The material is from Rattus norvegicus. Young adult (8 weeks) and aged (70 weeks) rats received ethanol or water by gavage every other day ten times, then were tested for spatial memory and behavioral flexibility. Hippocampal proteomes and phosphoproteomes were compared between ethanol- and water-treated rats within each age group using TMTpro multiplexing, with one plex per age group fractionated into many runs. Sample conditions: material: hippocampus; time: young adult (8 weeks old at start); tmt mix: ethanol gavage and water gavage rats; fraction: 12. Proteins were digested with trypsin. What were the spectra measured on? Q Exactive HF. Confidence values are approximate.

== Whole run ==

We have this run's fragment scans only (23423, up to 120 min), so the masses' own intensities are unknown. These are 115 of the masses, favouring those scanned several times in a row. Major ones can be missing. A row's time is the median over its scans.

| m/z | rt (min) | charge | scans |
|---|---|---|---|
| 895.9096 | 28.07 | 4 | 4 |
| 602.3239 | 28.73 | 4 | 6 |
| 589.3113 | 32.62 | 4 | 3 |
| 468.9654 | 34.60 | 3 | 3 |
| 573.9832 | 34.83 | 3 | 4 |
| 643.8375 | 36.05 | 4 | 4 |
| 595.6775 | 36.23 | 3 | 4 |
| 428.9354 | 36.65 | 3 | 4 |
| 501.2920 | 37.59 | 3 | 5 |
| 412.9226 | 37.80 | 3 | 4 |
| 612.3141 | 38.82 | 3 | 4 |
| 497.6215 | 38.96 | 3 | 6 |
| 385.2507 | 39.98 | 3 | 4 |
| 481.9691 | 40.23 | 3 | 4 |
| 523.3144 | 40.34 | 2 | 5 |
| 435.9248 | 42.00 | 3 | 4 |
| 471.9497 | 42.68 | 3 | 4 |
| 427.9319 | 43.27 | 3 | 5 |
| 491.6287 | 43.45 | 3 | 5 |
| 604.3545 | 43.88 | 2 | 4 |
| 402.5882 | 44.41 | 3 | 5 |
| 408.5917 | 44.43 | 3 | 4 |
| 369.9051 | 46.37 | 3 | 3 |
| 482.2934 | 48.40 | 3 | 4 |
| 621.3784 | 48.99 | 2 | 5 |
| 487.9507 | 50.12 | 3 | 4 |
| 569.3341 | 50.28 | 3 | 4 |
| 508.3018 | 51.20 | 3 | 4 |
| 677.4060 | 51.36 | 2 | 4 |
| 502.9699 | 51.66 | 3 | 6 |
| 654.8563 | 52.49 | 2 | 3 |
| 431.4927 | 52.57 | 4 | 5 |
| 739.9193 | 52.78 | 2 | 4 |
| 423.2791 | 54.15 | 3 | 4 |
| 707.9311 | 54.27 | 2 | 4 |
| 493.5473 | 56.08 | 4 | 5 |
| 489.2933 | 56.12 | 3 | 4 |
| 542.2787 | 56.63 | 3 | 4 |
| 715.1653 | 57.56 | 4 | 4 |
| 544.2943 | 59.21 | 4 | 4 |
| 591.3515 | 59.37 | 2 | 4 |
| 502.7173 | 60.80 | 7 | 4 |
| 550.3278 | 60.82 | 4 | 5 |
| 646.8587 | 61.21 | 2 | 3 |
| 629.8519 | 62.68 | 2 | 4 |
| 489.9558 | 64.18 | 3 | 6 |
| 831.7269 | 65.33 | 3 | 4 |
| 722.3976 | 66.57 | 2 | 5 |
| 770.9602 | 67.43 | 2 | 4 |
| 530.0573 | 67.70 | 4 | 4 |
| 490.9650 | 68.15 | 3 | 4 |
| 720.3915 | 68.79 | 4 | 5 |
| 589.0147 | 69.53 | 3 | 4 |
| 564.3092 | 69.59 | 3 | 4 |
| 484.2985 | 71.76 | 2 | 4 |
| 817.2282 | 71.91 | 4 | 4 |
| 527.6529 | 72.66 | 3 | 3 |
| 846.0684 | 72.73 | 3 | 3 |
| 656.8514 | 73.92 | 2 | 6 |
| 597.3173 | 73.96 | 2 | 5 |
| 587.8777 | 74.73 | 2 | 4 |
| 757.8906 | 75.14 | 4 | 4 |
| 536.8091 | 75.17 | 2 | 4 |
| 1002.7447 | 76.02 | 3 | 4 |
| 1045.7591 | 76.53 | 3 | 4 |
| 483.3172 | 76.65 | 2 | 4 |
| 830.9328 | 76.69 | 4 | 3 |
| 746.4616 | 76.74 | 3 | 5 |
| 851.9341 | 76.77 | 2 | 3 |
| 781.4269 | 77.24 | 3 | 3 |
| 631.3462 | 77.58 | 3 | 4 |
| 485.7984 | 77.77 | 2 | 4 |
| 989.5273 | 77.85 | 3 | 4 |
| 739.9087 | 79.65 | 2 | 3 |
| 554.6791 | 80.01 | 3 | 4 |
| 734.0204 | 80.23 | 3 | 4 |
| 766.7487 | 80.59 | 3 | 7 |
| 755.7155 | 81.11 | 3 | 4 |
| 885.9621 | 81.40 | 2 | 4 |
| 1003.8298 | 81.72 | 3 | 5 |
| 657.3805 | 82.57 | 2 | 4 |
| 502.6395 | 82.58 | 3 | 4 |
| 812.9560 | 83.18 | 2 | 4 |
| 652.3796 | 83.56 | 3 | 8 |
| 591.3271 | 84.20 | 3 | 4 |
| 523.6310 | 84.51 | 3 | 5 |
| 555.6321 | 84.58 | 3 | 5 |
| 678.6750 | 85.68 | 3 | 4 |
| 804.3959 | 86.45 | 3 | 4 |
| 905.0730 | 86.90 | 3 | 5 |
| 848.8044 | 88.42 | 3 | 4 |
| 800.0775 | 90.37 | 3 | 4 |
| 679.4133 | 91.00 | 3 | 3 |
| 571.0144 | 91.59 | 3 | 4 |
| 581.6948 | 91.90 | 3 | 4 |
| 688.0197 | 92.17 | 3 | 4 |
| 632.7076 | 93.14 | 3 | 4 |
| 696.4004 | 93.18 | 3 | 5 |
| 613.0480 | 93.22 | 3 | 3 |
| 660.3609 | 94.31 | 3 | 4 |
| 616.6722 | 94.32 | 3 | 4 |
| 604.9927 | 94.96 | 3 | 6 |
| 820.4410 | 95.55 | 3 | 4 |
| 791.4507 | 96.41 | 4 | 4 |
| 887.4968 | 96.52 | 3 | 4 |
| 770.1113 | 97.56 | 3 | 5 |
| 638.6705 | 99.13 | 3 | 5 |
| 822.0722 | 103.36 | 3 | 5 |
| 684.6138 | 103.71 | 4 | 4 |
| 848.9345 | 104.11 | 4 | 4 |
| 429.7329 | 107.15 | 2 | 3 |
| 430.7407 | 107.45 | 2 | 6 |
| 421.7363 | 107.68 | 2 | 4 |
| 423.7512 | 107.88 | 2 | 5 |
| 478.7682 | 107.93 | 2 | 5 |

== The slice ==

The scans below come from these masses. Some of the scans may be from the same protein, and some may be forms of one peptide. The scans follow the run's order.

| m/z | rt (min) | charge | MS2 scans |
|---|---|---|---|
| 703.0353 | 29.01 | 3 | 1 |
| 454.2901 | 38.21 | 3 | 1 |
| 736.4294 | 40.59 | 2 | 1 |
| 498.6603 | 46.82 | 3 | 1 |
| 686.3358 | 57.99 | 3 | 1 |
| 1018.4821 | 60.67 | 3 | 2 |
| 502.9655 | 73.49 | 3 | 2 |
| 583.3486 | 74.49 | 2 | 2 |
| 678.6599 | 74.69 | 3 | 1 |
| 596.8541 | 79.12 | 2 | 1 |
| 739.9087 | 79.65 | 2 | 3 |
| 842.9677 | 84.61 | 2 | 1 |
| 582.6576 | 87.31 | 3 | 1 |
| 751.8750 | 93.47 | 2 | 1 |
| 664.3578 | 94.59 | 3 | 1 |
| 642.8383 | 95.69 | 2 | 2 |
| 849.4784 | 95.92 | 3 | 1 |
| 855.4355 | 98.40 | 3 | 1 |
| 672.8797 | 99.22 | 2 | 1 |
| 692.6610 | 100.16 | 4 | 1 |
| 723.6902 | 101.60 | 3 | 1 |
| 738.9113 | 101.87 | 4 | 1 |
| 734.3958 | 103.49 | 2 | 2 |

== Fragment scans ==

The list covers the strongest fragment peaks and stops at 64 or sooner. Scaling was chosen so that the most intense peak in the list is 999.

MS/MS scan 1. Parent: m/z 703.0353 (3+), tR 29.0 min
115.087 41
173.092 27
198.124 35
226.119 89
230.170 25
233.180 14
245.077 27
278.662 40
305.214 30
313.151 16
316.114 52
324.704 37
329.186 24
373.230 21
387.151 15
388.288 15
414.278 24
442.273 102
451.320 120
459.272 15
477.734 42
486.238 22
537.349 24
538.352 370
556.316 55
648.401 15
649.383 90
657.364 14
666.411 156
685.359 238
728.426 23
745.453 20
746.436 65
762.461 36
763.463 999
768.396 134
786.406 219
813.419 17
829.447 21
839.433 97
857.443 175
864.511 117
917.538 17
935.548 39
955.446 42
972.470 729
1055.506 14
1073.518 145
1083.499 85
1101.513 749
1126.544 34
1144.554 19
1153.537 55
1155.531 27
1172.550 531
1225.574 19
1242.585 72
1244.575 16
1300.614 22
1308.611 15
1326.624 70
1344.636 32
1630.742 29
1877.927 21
Call: [+304.2071]-HNETADEAATPQSK[+304.2071]
Confidence: confident, 99%
From: Nucleolar and coiled-body phosphoprotein 1 (Nolc1, P41777)
Peaks accounted for:
173.092,int(TA)
198.124,int(PQ-CO)
226.119,int(PQ)
245.077,int(DE)
278.662,b2^2+
305.214,intact tag
313.151,int(PQS)
316.114,int(ADE)
324.704,y3-H2O^2+
373.230,y4-H2O^2+
387.151,int(ADEA)
414.278,a1
442.273,b1
451.320,y1
459.272,y6-H2O^2+
477.734,b6-H2O^2+
538.352,y2
556.316,b2
648.401,y3-H2O
649.383,y3-NH3
657.364,a3
666.411,y3
685.359,b3
745.453,y4-H2O
746.436,y4-NH3
763.463,y4
768.396,b4-H2O
786.406,b4
829.447,a5
839.433,b5-H2O
857.443,b5
864.511,y5
917.538,y6-H2O
935.548,y6
955.446,b6-NH3
972.470,b6
1073.518,a7
1083.499,b7-H2O
1101.513,b7
1144.554,a8
1155.531,b8-NH3
1172.550,b8
1225.574,b9-H2O
1326.624,b10-H2O
1344.636,b10

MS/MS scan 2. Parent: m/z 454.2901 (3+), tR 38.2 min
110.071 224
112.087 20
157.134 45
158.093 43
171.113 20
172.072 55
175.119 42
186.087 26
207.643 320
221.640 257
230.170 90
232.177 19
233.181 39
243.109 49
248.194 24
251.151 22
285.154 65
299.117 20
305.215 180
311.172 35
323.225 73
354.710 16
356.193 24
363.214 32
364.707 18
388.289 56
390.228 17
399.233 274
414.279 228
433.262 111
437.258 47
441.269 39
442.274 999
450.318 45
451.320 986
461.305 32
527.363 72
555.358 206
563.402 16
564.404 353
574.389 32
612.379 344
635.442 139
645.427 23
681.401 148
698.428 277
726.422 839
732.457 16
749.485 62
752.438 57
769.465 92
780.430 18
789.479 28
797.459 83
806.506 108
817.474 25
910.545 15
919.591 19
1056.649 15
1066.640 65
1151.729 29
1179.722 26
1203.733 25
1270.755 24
Call: [+304.2071]-HLGNAIK[+304.2071]
Confidence: confident, 99%
From: Nuclear pore complex protein Nup88 (Nup88, O08658)
Peaks accounted for:
110.071,imm H
158.093,int(NA-CO)
171.113,int(LG)
172.072,int(GN)
186.087,int(NA)
221.640,b1^2+
243.109,int(GNA)
285.154,int(LGN)
305.215,intact tag
354.710,b4-H2O^2+
356.193,int(LGNA)
390.228,b5-H2O^2+
399.233,b5^2+
414.279,a1
442.274,b1
451.320,y1
527.363,a2
555.358,b2
564.404,y2
612.379,b3
635.442,y3
698.428,a4
726.422,b4
732.457,y4-NH3
749.485,y4
769.465,a5
780.430,b5-NH3
789.479,y5-NH3
797.459,b5
806.506,y5
910.545,b6
919.591,y6

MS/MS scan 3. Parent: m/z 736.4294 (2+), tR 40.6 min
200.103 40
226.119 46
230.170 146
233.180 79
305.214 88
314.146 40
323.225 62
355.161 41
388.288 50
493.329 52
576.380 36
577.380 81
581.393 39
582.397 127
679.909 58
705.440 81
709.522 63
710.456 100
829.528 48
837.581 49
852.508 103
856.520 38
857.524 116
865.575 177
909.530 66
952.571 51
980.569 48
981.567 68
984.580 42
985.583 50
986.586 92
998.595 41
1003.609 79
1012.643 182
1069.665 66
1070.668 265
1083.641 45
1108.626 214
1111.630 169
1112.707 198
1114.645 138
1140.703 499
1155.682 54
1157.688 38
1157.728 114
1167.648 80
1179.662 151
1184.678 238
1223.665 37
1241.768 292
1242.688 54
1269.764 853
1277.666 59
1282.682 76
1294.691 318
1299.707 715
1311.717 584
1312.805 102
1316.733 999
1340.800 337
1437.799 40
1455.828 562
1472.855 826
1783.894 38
Call: unassigned

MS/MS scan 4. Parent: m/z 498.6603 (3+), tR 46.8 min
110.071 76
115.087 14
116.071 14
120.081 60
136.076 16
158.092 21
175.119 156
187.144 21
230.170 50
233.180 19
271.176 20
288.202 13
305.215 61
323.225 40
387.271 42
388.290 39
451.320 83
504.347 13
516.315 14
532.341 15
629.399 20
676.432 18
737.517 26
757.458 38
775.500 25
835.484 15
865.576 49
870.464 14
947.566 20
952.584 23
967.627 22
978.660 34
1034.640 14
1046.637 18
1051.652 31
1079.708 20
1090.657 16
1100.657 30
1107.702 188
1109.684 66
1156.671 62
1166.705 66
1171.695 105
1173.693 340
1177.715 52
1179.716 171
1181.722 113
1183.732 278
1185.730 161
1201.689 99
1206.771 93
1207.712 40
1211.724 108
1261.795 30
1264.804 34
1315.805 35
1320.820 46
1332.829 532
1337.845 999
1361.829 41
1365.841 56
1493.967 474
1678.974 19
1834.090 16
Call: [+304.2071]-K[+304.2071]QLEVIR
Confidence: fairly confident, 90%
From: Mitogen-activated protein kinase kinase kinase 7 (Map3k7, P0C8E4)
Peaks accounted for:
158.092,y1-NH3
175.119,y1
271.176,y2-NH3
288.202,y2
305.215,intact tag
387.271,y3
516.315,y4
629.399,y5
737.517,b1
757.458,y6
865.576,b2
978.660,b3
1079.708,a4
1107.702,b4
1206.771,b5
1493.967,precursor

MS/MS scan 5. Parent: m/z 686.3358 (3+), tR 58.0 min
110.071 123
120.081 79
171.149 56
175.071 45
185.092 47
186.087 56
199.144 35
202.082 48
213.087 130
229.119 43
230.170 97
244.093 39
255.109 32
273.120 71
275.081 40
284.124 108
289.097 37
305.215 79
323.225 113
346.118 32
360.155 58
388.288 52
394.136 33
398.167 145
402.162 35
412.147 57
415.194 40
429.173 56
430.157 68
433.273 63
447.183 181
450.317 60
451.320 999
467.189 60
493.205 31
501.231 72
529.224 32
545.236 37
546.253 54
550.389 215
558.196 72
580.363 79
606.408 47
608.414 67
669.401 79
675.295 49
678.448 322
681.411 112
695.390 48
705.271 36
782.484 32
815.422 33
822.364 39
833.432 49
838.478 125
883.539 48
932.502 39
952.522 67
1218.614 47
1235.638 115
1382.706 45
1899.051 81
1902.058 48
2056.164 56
Call: SSSNAVEFPDANC[+57.0215]AGVK[+304.2071]
Confidence: confident, 99%
From: Leucine zipper protein 1 (Luzp1, Q9ESV1)
Peaks accounted for:
120.081,imm F
175.071,b2
185.092,int(PD-CO)
186.087,int(NA)
202.082,int(SN)
213.087,int(PD)
229.119,int(VE)
244.093,b3-H2O
255.109,int(SNA-H2O)
273.120,int(SNA)
275.081,int(NC[+57.0215])
284.124,int(PDA)
289.097,int(C[+57.0215]AG)
305.215,intact tag
346.118,int(ANC[+57.0215])
360.155,int(FPD)
398.167,int(PDAN)
429.173,b5-H2O
430.157,b5-NH3
447.183,b5
451.320,y1
529.224,b6-NH3
546.253,b6
550.389,y2
558.196,int(PDANC[+57.0215])
675.295,b7
678.448,y4
822.364,b8
838.478,y5
952.522,y6
1218.614,y9-NH3
1235.638,y9
1382.706,y10

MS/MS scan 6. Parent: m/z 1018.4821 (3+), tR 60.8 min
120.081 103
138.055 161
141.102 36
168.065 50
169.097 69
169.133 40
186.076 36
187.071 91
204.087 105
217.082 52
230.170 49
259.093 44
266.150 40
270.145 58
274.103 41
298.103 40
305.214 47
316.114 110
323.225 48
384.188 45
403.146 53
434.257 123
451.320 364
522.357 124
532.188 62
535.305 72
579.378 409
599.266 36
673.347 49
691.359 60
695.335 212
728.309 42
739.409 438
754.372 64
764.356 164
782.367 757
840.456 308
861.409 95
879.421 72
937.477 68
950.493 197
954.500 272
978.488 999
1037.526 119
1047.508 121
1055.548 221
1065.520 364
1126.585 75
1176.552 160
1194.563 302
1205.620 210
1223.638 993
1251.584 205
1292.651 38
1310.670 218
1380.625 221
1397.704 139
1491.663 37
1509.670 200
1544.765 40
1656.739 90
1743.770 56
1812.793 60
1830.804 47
Call: [+304.2071]-ETC[+57.0215]SPVSEGEEFSSPATNTC[+57.0215]GAK[+304.2071]
Confidence: confident, 99%
From: Solute carrier family 7, member 14 (Slc7a14, D3ZSU3)
Peaks accounted for:
120.081,imm F
141.102,int(PA-CO)
169.097,int(PA)
187.071,int(EG)
217.082,int(SE)
259.093,int(EE)
270.145,int(PAT)
274.103,int(SEG)
298.103,int(EGE-H2O)
305.214,intact tag
316.114,int(EGE)
384.188,int(PATN)
403.146,int(SEGE)
434.257,b1
451.320,y1
522.357,y2
535.305,b2
579.378,y3
599.266,int(PVSEGE)
695.335,b3
739.409,y4
754.372,a4
764.356,b4-H2O
782.367,b4
840.456,y5
861.409,b5-H2O
879.421,b5
937.477,y6-NH3
950.493,a6
954.500,y6
978.488,b6
1037.526,a7
1047.508,b7-H2O
1055.548,y7
1065.520,b7
1126.585,y8
1176.552,b8-H2O
1194.563,b8
1205.620,y9-H2O
1223.638,y9
1251.584,b9
1292.651,y10-H2O
1310.670,y10
1380.625,b10
1397.704,y11
1491.663,b11-H2O
1509.670,b11
1544.765,y12
1656.739,b12
1743.770,b13
1812.793,b14-H2O
1830.804,b14

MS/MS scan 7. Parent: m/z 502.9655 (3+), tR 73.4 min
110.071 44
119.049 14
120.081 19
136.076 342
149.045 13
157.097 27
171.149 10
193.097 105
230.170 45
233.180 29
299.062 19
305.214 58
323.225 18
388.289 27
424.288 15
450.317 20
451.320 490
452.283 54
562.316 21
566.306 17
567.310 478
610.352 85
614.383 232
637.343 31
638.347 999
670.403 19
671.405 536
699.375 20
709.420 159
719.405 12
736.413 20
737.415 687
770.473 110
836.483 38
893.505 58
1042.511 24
Call: [+304.2071]-FDAVVGYK[+304.2071]
Confidence: confident, 99%
From: Estradiol 17-beta-dehydrogenase 11 (Hsd17b11, Q6AYS8)
Peaks accounted for:
120.081,imm F
136.076,imm Y
157.097,int(VG)
305.214,intact tag
424.288,a1
451.320,y1
452.283,b1
567.310,b2
610.352,a3
614.383,y2
638.347,b3
671.405,y3
709.420,a4
719.405,b4-H2O
737.415,b4
770.473,y4
836.483,b5
893.505,b6

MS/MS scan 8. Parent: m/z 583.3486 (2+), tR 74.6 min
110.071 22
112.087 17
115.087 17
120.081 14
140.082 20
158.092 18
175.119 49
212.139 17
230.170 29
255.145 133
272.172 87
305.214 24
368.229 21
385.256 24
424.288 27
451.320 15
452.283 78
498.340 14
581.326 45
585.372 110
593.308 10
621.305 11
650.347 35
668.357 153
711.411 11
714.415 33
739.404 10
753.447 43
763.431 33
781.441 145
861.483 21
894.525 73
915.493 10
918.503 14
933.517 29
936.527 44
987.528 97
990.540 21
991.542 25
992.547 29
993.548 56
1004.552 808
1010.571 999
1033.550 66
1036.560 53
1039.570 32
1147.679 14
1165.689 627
Call: [+304.2071]-FESILPR
Confidence: confident, 99%
From: ATP-dependent RNA helicase A (Dhx9, A0A8I6ABZ7)
Peaks accounted for:
112.087,imm R-NH3
120.081,imm F
158.092,y1-NH3
175.119,y1
255.145,y2-NH3
272.172,y2
305.214,intact tag
368.229,y3-NH3
385.256,y3
424.288,a1
452.283,b1
498.340,y4
581.326,b2
585.372,y5
650.347,b3-H2O
668.357,b3
714.415,y6
753.447,a4
763.431,b4-H2O
781.441,b4
894.525,b5
1165.689,precursor

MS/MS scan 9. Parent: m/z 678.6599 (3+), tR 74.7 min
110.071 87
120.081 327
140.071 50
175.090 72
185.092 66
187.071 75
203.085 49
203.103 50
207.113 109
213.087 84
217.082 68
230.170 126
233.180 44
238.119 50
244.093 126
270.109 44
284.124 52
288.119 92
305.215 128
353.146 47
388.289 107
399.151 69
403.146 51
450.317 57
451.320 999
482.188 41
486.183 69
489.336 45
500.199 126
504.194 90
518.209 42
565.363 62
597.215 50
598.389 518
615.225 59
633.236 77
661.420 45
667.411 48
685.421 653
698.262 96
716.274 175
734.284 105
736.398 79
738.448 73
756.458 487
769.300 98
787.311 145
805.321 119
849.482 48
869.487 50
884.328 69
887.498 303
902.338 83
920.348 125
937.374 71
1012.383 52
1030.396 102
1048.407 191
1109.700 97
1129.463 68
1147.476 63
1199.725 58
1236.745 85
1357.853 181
Call: ETADTDTADQVMASFK[+304.2071]
Confidence: confident, 99%
From: Alpha-actinin-1 (Actn1, Q9Z1P2)
Peaks accounted for:
120.081,imm F
175.090,int(MA-CO)
187.071,int(AD)
203.085,int(MA)
203.103,a2
213.087,b2-H2O
217.082,int(DT)
244.093,int(DQ)
270.109,int(TAD-H2O)
284.124,b3-H2O
288.119,int(TAD)
305.215,intact tag
399.151,b4-H2O
403.146,int(ADTD)
451.320,y1
500.199,b5-H2O
518.209,b5
598.389,y2
615.225,b6-H2O
633.236,b6
667.411,y3-H2O
685.421,y3
716.274,b7-H2O
734.284,b7
738.448,y4-H2O
756.458,y4
787.311,b8-H2O
805.321,b8
869.487,y5-H2O
887.498,y5
902.338,b9-H2O
920.348,b9
1030.396,b10-H2O
1048.407,b10
1129.463,b11-H2O
1147.476,b11

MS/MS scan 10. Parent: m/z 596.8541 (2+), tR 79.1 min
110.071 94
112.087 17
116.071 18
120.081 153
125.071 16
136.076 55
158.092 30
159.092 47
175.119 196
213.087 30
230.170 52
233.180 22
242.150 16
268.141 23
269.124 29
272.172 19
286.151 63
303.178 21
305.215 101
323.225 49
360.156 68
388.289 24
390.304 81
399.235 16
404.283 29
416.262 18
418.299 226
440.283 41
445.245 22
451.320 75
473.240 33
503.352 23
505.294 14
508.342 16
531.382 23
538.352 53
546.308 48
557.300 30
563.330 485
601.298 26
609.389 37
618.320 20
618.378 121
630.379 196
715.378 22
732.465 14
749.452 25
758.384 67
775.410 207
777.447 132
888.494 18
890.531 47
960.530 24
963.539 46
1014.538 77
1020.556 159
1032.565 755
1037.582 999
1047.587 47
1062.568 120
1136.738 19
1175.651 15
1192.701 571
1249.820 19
Call: [+304.2071]-LPDFLQR
Confidence: confident, 99%
From: Serine/threonine-protein kinase (Ulk1, D3ZMG0)
Peaks accounted for:
112.087,imm R-NH3
120.081,imm F
158.092,y1-NH3
175.119,y1
286.151,y2-NH3
303.178,y2
305.215,intact tag
360.156,int(PDF)
390.304,a1
399.235,y3-NH3
416.262,y3
418.299,b1
473.240,int(PDFL)
546.308,y4-NH3
563.330,y4
601.298,int(PDFLQ)
630.379,b3
749.452,a4
758.384,y6-NH3
775.410,y6
777.447,b4
890.531,b5
1192.701,precursor

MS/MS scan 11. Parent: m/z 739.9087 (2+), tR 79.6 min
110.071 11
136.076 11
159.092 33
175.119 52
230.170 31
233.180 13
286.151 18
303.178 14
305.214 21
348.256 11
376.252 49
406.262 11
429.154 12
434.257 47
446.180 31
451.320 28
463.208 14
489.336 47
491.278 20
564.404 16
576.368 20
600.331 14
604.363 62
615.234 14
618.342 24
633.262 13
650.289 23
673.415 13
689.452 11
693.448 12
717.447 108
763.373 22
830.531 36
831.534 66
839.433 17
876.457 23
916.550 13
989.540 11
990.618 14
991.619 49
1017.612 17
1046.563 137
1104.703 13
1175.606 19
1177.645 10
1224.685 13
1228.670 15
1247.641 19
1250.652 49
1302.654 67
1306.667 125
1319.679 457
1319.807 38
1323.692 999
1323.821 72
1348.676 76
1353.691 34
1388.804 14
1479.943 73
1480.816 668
Call: [+304.2071]-EGLLLWC[+57.0215]QR
Confidence: fairly confident, 90%
From: Alpha-actinin-1 (Actn1, Q9Z1P2) (or a close relative)
Peaks accounted for:
159.092,imm W
175.119,y1
286.151,y2-NH3
303.178,y2
305.214,intact tag
406.262,a1
434.257,b1
446.180,y3-NH3
463.208,y3
491.278,b2
576.368,a3
604.363,b3
689.452,a4
717.447,b4
830.531,b5

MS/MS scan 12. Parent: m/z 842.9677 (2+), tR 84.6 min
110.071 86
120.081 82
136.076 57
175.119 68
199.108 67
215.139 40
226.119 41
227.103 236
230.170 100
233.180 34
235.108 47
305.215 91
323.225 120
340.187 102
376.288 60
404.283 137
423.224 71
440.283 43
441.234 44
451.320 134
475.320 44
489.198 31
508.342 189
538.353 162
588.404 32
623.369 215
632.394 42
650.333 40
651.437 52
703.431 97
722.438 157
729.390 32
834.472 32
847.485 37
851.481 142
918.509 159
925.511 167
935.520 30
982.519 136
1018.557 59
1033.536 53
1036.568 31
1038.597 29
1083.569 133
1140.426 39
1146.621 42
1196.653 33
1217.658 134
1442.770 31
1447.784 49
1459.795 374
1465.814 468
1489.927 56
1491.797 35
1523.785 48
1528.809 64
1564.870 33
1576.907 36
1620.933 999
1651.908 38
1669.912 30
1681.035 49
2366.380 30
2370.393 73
Call: [+304.2071]-VALDMTTLTIM[+15.9949]R
Confidence: fairly confident, 90%
From: 26S proteasome regulatory subunit 10B (Psmc6, A6KDZ6)
Peaks accounted for:
175.119,y1
305.215,intact tag
376.288,a1
404.283,b1
475.320,b2
588.404,b3
703.431,b4
834.472,b5
918.509,y8-CH4SO
935.520,b6
1018.557,b7-H2O
1033.536,y9-CH4SO
1036.568,b7
1146.621,y10-CH4SO
1217.658,y11-CH4SO

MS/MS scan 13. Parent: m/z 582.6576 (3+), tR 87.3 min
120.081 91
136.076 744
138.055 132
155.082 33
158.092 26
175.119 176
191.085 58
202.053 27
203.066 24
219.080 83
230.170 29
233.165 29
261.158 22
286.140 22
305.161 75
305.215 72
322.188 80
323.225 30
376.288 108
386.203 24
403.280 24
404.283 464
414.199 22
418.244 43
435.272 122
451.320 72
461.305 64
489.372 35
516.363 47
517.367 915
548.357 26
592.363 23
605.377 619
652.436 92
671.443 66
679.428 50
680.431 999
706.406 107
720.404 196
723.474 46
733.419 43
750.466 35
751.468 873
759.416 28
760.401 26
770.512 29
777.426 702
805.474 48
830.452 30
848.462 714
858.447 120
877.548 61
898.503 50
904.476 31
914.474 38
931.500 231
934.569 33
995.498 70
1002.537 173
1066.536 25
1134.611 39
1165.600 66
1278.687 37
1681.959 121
Call: [+304.2071]-VIYAM[+15.9949]AGDGLLFR
Confidence: confident, 99%
From: Solute carrier family 7, member 14 (Slc7a14, D3ZSU3)
Peaks accounted for:
120.081,imm F
136.076,imm Y
158.092,y1-NH3
175.119,y1
191.085,int(AM[+15.9949]-CO)
219.080,int(AM[+15.9949])
233.165,int(LF-CO)
261.158,int(LF)
286.140,int(DGL)
305.161,y2-NH3
305.215,intact tag
322.188,y2
376.288,a1
404.283,b1
418.244,y3-NH3
435.272,y3
489.372,a2
517.367,b2
548.357,y4
605.377,y5
652.436,a3
680.431,b3
720.404,y6
723.474,a4
751.468,b4
759.416,y7-H2O
760.401,y7-NH3
777.426,y7
830.452,y8-H2O
848.462,y8
898.503,b5
931.500,y9-CH4SO
995.498,y9
1002.537,y10-CH4SO
1066.536,y10
1134.611,b9-CH4SO
1165.600,y11-CH4SO
1278.687,y12-CH4SO

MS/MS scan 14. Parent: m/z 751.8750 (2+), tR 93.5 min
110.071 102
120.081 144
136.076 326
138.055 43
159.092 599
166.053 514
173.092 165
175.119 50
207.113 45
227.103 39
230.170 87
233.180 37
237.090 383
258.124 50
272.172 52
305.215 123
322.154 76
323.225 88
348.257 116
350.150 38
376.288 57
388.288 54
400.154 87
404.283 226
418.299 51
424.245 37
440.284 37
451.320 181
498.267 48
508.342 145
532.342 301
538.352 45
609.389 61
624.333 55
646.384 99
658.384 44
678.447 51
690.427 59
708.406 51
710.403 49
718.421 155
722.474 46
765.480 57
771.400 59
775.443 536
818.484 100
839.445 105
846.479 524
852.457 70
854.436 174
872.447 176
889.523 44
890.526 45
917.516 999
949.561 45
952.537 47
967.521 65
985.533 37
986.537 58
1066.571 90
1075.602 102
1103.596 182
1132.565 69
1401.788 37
Call: [+304.2071]-VQWGAAWYAM[+15.9949]
Confidence: confident, 99%
From: Solute carrier family 7, member 14 (Slc7a14, D3ZSU3)
Peaks accounted for:
136.076,imm Y
159.092,imm W
166.053,y1
173.092,y2-CH4SO
237.090,y2
258.124,int(AW)
305.215,intact tag
322.154,int(WY-CO)
350.150,int(WY)
376.288,a1
400.154,y3
404.283,b1
532.342,b2
690.427,a3
718.421,b3
775.443,b4
818.484,a5
846.479,b5
889.523,a6
890.526,a6 13C
917.516,b6
1075.602,a7
1103.596,b7

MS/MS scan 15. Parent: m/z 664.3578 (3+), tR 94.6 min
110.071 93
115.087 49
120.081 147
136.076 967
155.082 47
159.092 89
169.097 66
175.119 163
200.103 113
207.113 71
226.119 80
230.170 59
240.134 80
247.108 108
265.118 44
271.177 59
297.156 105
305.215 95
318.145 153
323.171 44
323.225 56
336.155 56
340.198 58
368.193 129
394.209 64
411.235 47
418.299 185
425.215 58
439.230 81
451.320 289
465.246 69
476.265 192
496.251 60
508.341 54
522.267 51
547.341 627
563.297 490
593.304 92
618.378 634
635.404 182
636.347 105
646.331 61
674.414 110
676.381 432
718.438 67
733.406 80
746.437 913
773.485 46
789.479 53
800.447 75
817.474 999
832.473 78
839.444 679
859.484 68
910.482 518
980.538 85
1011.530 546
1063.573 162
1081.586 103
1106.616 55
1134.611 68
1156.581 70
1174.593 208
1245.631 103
Call: [+304.2071]-LEAQAYTAYLSGMLR
Confidence: confident, 99%
From: Signal recognition particle subunit SRP68 (Srp68, A0A8I6G2B2)
Peaks accounted for:
136.076,imm Y
175.119,y1
200.103,int(AQ)
247.108,int(YT-H2O)
265.118,int(YT)
271.177,y2-NH3
305.215,intact tag
318.145,int(AYT-H2O)
336.155,int(AYT)
418.299,b1
476.265,y4
547.341,b2
563.297,y5
618.378,b3
676.381,y6
718.438,a4
746.437,b4
789.479,a5
800.447,b5-NH3
817.474,b5
839.444,y7
910.482,y8
980.538,b6
1011.530,y9
1063.573,b7-H2O
1081.586,b7
1134.611,b8-H2O
1156.581,y10-H2O
1174.593,y10
1245.631,y11

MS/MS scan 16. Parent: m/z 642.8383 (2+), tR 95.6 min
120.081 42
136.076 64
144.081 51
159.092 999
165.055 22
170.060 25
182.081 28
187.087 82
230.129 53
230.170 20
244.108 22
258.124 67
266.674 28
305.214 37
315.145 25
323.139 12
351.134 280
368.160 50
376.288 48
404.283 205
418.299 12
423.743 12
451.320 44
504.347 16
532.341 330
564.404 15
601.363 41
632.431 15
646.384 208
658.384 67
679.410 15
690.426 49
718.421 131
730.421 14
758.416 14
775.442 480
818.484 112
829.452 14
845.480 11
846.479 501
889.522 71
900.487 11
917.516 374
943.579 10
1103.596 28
Against scan 14, this peptide measures about 218.07 Da lighter. Recurring here: scan 14's b1, b2, b3, b4, b5, b6 and b7. Moved by the same mass: that scan's y3 to 182.081 (y1 here).
Call: [+304.2071]-VQWGAAWY
Confidence: confident, 99%
From: Solute carrier family 7, member 14 (Slc7a14, D3ZSU3)
Peaks accounted for:
136.076,imm Y
159.092,imm W
182.081,y1
230.129,int(AW-CO)
244.108,int(WG)
258.124,int(AW)
305.214,intact tag
315.145,int(QW)
368.160,y2
376.288,a1
404.283,b1
504.347,a2
532.341,b2
690.426,a3
718.421,b3
758.416,b4-NH3
775.442,b4
818.484,a5
829.452,b5-NH3
846.479,b5
889.522,a6
900.487,b6-NH3
917.516,b6
1103.596,b7

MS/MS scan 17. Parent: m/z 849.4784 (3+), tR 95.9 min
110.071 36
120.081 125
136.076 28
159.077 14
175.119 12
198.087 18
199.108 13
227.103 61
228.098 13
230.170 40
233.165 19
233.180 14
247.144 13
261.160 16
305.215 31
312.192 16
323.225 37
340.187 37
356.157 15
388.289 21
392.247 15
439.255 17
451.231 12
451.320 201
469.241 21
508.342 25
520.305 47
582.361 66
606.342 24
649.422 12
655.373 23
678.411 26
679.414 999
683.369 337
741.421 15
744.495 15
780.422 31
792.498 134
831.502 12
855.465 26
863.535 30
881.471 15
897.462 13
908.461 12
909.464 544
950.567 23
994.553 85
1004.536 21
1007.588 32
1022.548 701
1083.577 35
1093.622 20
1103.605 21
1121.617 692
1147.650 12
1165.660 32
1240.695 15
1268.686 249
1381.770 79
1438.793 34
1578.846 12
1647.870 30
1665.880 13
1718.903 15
Call: [+304.2071]-SQYPEIVFLGTGSAIPMK[+304.2071]
Confidence: confident, 99%
From: Zinc phosphodiesterase ELAC protein 2 (Elac2, Q8CGS5)
Peaks accounted for:
120.081,imm F
136.076,imm Y
159.077,int(GT)
199.108,int(PE-CO)
227.103,int(PE)
233.165,int(FL-CO)
247.144,int(VF)
261.160,int(FL)
305.215,intact tag
340.187,int(PEI)
392.247,b1
439.255,int(PEIV)
451.320,y1
520.305,b2
582.361,y2
655.373,a3
679.414,y3
683.369,b3
780.422,b4
792.498,y4
863.535,y5
881.471,a5
909.464,b5
950.567,y6
994.553,a6
1004.536,b6-H2O
1007.588,y7
1022.548,b6
1093.622,a7
1103.605,b7-H2O
1121.617,b7
1147.650,y9-H2O
1165.660,y9
1240.695,a8
1268.686,b8
1381.770,b9
1438.793,b10
1578.846,b12-H2O
1665.880,b13-H2O

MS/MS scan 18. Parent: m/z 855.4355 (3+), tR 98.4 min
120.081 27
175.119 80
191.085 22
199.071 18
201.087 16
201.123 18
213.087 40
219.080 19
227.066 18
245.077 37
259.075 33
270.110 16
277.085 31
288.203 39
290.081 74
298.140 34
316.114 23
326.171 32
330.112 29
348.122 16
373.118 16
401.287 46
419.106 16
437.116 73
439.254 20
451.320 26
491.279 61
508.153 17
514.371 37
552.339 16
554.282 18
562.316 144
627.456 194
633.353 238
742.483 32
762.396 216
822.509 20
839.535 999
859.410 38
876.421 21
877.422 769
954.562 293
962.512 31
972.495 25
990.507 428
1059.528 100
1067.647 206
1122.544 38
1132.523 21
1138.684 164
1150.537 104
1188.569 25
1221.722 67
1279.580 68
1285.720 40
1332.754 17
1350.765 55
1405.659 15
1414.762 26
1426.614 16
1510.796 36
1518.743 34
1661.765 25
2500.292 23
Call: [+304.2071]-GEAAEDLC[+57.0215]EM[+15.9949]ALDPDLLLLR
Confidence: confident, 99%
From: Cell cycle and apoptosis regulator 2 (Ccar2, F1LM55)
Peaks accounted for:
175.119,y1
191.085,int(M[+15.9949]A-CO)
201.087,int(EA)
213.087,int(DP)
219.080,int(M[+15.9949]A)
227.066,int(ED-H2O)
245.077,int(ED)
259.075,int(EM[+15.9949]-H2O)
277.085,int(EM[+15.9949])
288.203,y2
290.081,int(C[+57.0215]E)
316.114,int(AED)
326.171,int(LDP)
330.112,int(EM[+15.9949]A-H2O)
348.122,int(EM[+15.9949]A)
401.287,y3
419.106,int(C[+57.0215]EM[+15.9949]-H2O)
437.116,int(C[+57.0215]EM[+15.9949])
439.254,int(PDLL)
491.279,b2
508.153,int(C[+57.0215]EM[+15.9949]A)
514.371,y4
552.339,int(PDLLL)
562.316,b3
627.456,y5
633.353,b4
742.483,y6
762.396,b5
822.509,y7-NH3
839.535,y7
859.410,b6-H2O
877.422,b6
954.562,y8
962.512,a7
972.495,b7-H2O
990.507,b7
1067.647,y9
1122.544,a8
1132.523,b8-H2O
1138.684,y10
1150.537,b8
1221.722,y11-CH4SO
1279.580,b9
1285.720,y11
1350.765,y12-CH4SO
1414.762,y12
1426.614,b10
1510.796,y13-CH4SO
1661.765,b13-CH4SO

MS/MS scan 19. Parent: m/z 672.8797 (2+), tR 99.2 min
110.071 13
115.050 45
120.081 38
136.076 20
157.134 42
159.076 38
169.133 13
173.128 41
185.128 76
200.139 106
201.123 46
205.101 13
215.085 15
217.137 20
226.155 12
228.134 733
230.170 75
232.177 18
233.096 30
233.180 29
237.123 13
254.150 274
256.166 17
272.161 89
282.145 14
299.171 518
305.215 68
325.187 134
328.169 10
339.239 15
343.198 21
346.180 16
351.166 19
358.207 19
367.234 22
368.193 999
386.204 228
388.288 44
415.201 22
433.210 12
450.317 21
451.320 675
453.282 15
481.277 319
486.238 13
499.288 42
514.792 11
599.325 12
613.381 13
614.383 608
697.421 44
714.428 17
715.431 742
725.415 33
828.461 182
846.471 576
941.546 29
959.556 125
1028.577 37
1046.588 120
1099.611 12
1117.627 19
Call: unassigned

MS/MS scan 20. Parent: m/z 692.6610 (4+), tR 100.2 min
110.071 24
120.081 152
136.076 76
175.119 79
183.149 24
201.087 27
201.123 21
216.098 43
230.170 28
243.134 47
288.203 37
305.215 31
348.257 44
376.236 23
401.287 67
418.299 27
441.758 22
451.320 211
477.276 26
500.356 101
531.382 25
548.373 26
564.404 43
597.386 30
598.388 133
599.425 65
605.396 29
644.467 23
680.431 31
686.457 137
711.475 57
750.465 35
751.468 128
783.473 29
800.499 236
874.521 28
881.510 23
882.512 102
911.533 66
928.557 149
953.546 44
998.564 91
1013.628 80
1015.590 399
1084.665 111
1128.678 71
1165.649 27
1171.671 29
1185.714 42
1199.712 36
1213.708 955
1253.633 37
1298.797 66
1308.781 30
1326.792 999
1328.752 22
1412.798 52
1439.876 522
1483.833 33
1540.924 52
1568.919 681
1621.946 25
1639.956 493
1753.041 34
Call: [+304.2071]-K[+304.2071]FEAEILEAISQNSVVIIR
Confidence: confident, 99%
From: ATP-dependent RNA helicase A (Dhx9, A0A8I6ABZ7)
Peaks accounted for:
120.081,imm F
175.119,y1
201.087,int(EA)
201.123,int(IS)
216.098,int(SQ)
243.134,int(EI)
288.203,y2
305.215,intact tag
401.287,y3
500.356,y4
599.425,y5
686.457,y6
783.473,y7-NH3
800.499,y7
911.533,y8-NH3
928.557,y8
998.564,y9-NH3
1013.628,b3
1015.590,y9
1084.665,b4
1128.678,y10
1185.714,a5
1199.712,y11
1213.708,b5
1298.797,a6
1308.781,b6-H2O
1326.792,b6
1328.752,y12
1439.876,b7
1540.924,a8
1568.919,b8
1621.946,b9-H2O
1639.956,b9
1753.041,b10
Looks chimeric with: [+304.2071]-VIYAMAEDGLLFK[+304.2071]/3 at m/z 693.40, with y1 451.320, y2 598.388, b3 680.431, y3 711.475, b4 751.468, b5 882.512, b6 953.546

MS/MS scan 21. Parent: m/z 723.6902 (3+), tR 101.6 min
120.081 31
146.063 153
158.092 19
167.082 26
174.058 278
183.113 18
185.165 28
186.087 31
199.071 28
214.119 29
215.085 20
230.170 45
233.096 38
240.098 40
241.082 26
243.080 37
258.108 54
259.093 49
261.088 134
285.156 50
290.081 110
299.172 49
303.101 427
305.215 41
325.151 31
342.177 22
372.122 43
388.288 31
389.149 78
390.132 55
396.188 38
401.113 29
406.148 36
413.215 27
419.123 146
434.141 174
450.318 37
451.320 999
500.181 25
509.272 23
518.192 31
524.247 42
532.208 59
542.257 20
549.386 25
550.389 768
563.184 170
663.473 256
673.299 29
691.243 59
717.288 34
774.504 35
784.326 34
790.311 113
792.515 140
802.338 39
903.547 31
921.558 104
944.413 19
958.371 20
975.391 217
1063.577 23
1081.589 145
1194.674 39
Call: [+42.0106]-MEMEQVNALC[+57.0215]EELVK[+304.2071]
Confidence: confident, 99%
From: Exportin-5 (Xpo5, A0A8I6AKL8)
Peaks accounted for:
146.063,a1
158.092,int(NA-CO)
174.058,b1
186.087,int(NA)
214.119,int(VN)
233.096,int(EM-CO)
240.098,int(EQ-H2O)
241.082,int(EE-H2O)
243.080,int(EM-H2O)
258.108,int(EQ)
259.093,int(EE)
261.088,int(EM)
285.156,int(VNA)
290.081,int(C[+57.0215]E)
299.172,int(NAL)
303.101,b2
305.215,intact tag
342.177,int(QVN)
372.122,int(EME-H2O)
389.149,int(MEQ)
390.132,int(EME)
401.113,int(C[+57.0215]EE-H2O)
406.148,a3
413.215,int(QVNA)
419.123,int(C[+57.0215]EE)
434.141,b3
451.320,y1
518.192,int(EMEQ)
532.208,int(LC[+57.0215]EE)
550.389,y2
563.184,b4
663.473,y3
691.243,b5
774.504,y4-H2O
790.311,b6
792.515,y4
903.547,y5-H2O
921.558,y5
958.371,b8-NH3
975.391,b8
1063.577,y6-H2O
1081.589,y6
1194.674,y7

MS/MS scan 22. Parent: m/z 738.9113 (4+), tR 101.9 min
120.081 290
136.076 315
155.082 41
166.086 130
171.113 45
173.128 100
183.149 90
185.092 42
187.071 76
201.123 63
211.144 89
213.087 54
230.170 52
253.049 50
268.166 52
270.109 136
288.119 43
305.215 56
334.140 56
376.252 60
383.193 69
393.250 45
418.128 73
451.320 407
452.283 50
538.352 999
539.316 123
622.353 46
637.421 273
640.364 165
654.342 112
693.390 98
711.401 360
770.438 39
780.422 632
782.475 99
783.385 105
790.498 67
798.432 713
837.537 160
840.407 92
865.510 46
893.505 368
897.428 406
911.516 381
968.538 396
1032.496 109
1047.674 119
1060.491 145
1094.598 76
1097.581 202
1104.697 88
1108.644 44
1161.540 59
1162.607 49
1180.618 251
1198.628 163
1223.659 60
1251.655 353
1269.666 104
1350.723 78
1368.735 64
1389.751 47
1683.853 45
Call: [+304.2071]-AYTASLGETAVAFDFGPLVTVSK[+304.2071]
Confidence: confident, 99%
From: Nuclear pore complex protein Nup88 (Nup88, O08658)
Peaks accounted for:
120.081,imm F
136.076,imm Y
155.082,int(GP)
171.113,int(LG)
173.128,int(SL-CO)
183.149,int(PL-CO)
187.071,int(GE)
201.123,int(SL)
211.144,int(PL)
268.166,int(GPL)
270.109,int(GET-H2O)
288.119,int(GET)
305.215,intact tag
334.140,int(AFD)
376.252,b1
451.320,y1
538.352,y2
539.316,b2
622.353,b3-H2O
637.421,y3
640.364,b3
693.390,b4-H2O
711.401,b4
770.438,a5
780.422,b5-H2O
798.432,b5
837.537,y5
893.505,b6-H2O
911.516,b6
968.538,b7
1047.674,y7
1097.581,b8
1104.697,y8
1180.618,b9-H2O
1198.628,b9
1251.655,b10-H2O
1269.666,b10
1350.723,b11-H2O
1368.735,b11
1683.853,b14-H2O

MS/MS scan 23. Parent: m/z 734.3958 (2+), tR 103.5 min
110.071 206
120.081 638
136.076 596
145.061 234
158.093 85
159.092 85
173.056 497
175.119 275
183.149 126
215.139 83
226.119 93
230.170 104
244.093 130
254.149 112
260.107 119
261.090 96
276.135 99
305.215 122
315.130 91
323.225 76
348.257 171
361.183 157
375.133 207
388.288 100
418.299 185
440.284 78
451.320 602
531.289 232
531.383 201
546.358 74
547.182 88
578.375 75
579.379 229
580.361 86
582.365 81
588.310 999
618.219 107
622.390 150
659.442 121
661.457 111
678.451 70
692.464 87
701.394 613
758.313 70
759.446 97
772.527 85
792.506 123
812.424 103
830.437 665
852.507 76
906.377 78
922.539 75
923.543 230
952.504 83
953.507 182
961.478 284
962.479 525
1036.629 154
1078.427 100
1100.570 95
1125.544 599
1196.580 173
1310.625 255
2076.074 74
Call: not identified

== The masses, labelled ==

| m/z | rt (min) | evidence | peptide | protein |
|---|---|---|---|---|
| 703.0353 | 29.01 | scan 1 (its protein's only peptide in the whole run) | [+304.2071]-HNETADEAATPQSK[+304.2071] | Nolc1 (rests on one peptide) |
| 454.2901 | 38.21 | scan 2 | [+304.2071]-HLGNAIK[+304.2071] | Nup88 |
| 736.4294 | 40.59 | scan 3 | not assigned | - |
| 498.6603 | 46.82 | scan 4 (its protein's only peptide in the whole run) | [+304.2071]-K[+304.2071]QLEVIR | Map3k7 (rests on one peptide) |
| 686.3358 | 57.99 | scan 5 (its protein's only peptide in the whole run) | SSSNAVEFPDANC[+57.0215]AGVK[+304.2071] | Luzp1 (rests on one peptide) |
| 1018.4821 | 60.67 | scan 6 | [+304.2071]-ETC[+57.0215]SPVSEGEEFSSPATNTC[+57.0215]GAK[+304.2071] | Slc7a14 |
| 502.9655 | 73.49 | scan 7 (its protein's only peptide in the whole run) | [+304.2071]-FDAVVGYK[+304.2071] | Hsd17b11 (rests on one peptide) |
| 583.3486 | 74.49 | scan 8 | [+304.2071]-FESILPR | Dhx9 |
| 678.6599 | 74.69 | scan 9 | ETADTDTADQVMASFK[+304.2071] | Actn1 |
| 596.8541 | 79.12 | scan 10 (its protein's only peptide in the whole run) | [+304.2071]-LPDFLQR | Ulk1 (rests on one peptide) |
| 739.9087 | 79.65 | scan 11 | [+304.2071]-EGLLLWC[+57.0215]QR | Actn1 (or a close relative) |
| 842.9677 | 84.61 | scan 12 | [+304.2071]-VALDMTTLTIM[+15.9949]R | Psmc6 |
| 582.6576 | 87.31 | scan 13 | [+304.2071]-VIYAM[+15.9949]AGDGLLFR | Slc7a14 |
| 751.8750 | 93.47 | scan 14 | [+304.2071]-VQWGAAWYAM[+15.9949] | Slc7a14 |
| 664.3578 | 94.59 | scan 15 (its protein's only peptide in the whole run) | [+304.2071]-LEAQAYTAYLSGMLR | Srp68 (rests on one peptide) |
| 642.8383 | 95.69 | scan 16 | [+304.2071]-VQWGAAWY | Slc7a14 |
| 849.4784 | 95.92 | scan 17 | [+304.2071]-SQYPEIVFLGTGSAIPMK[+304.2071] | Elac2 |
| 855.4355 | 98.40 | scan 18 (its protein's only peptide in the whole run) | [+304.2071]-GEAAEDLC[+57.0215]EM[+15.9949]ALDPDLLLLR | Ccar2 (rests on one peptide) |
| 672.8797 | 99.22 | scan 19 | not assigned | - |
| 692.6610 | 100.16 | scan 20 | [+304.2071]-K[+304.2071]FEAEILEAISQNSVVIIR | Dhx9 |
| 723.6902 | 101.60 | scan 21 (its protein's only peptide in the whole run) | [+42.0106]-MEMEQVNALC[+57.0215]EELVK[+304.2071] | Xpo5 (rests on one peptide) |
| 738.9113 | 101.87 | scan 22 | [+304.2071]-AYTASLGETAVAFDFGPLVTVSK[+304.2071] | Nup88 |
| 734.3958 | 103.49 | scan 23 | not assigned | - |

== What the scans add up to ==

- Scans 2 and 22: 2 peptides of Nuclear pore complex protein Nup88 (Nup88, O08658). These scans cover residues 231-253 and 675-681 of its 742 residues.
- Scans 6, 13, 14 and 16: 4 peptides of Solute carrier family 7, member 14 (Slc7a14, D3ZSU3). These scans cover residues 13-22, 360-372 and 462-484 of its 771 residues.
- Scans 8 and 20: 2 peptides of ATP-dependent RNA helicase A (Dhx9, A0A8I6ABZ7). These scans cover residues 395-413 and 478-484 of its 1392 residues.
- Scans 9 and 11: 2 peptides of Alpha-actinin-1 (Actn1, Q9Z1P2). These scans cover residues 148-156 and 819-834 of its 892 residues. 1 of the peptides could also come from a close relative.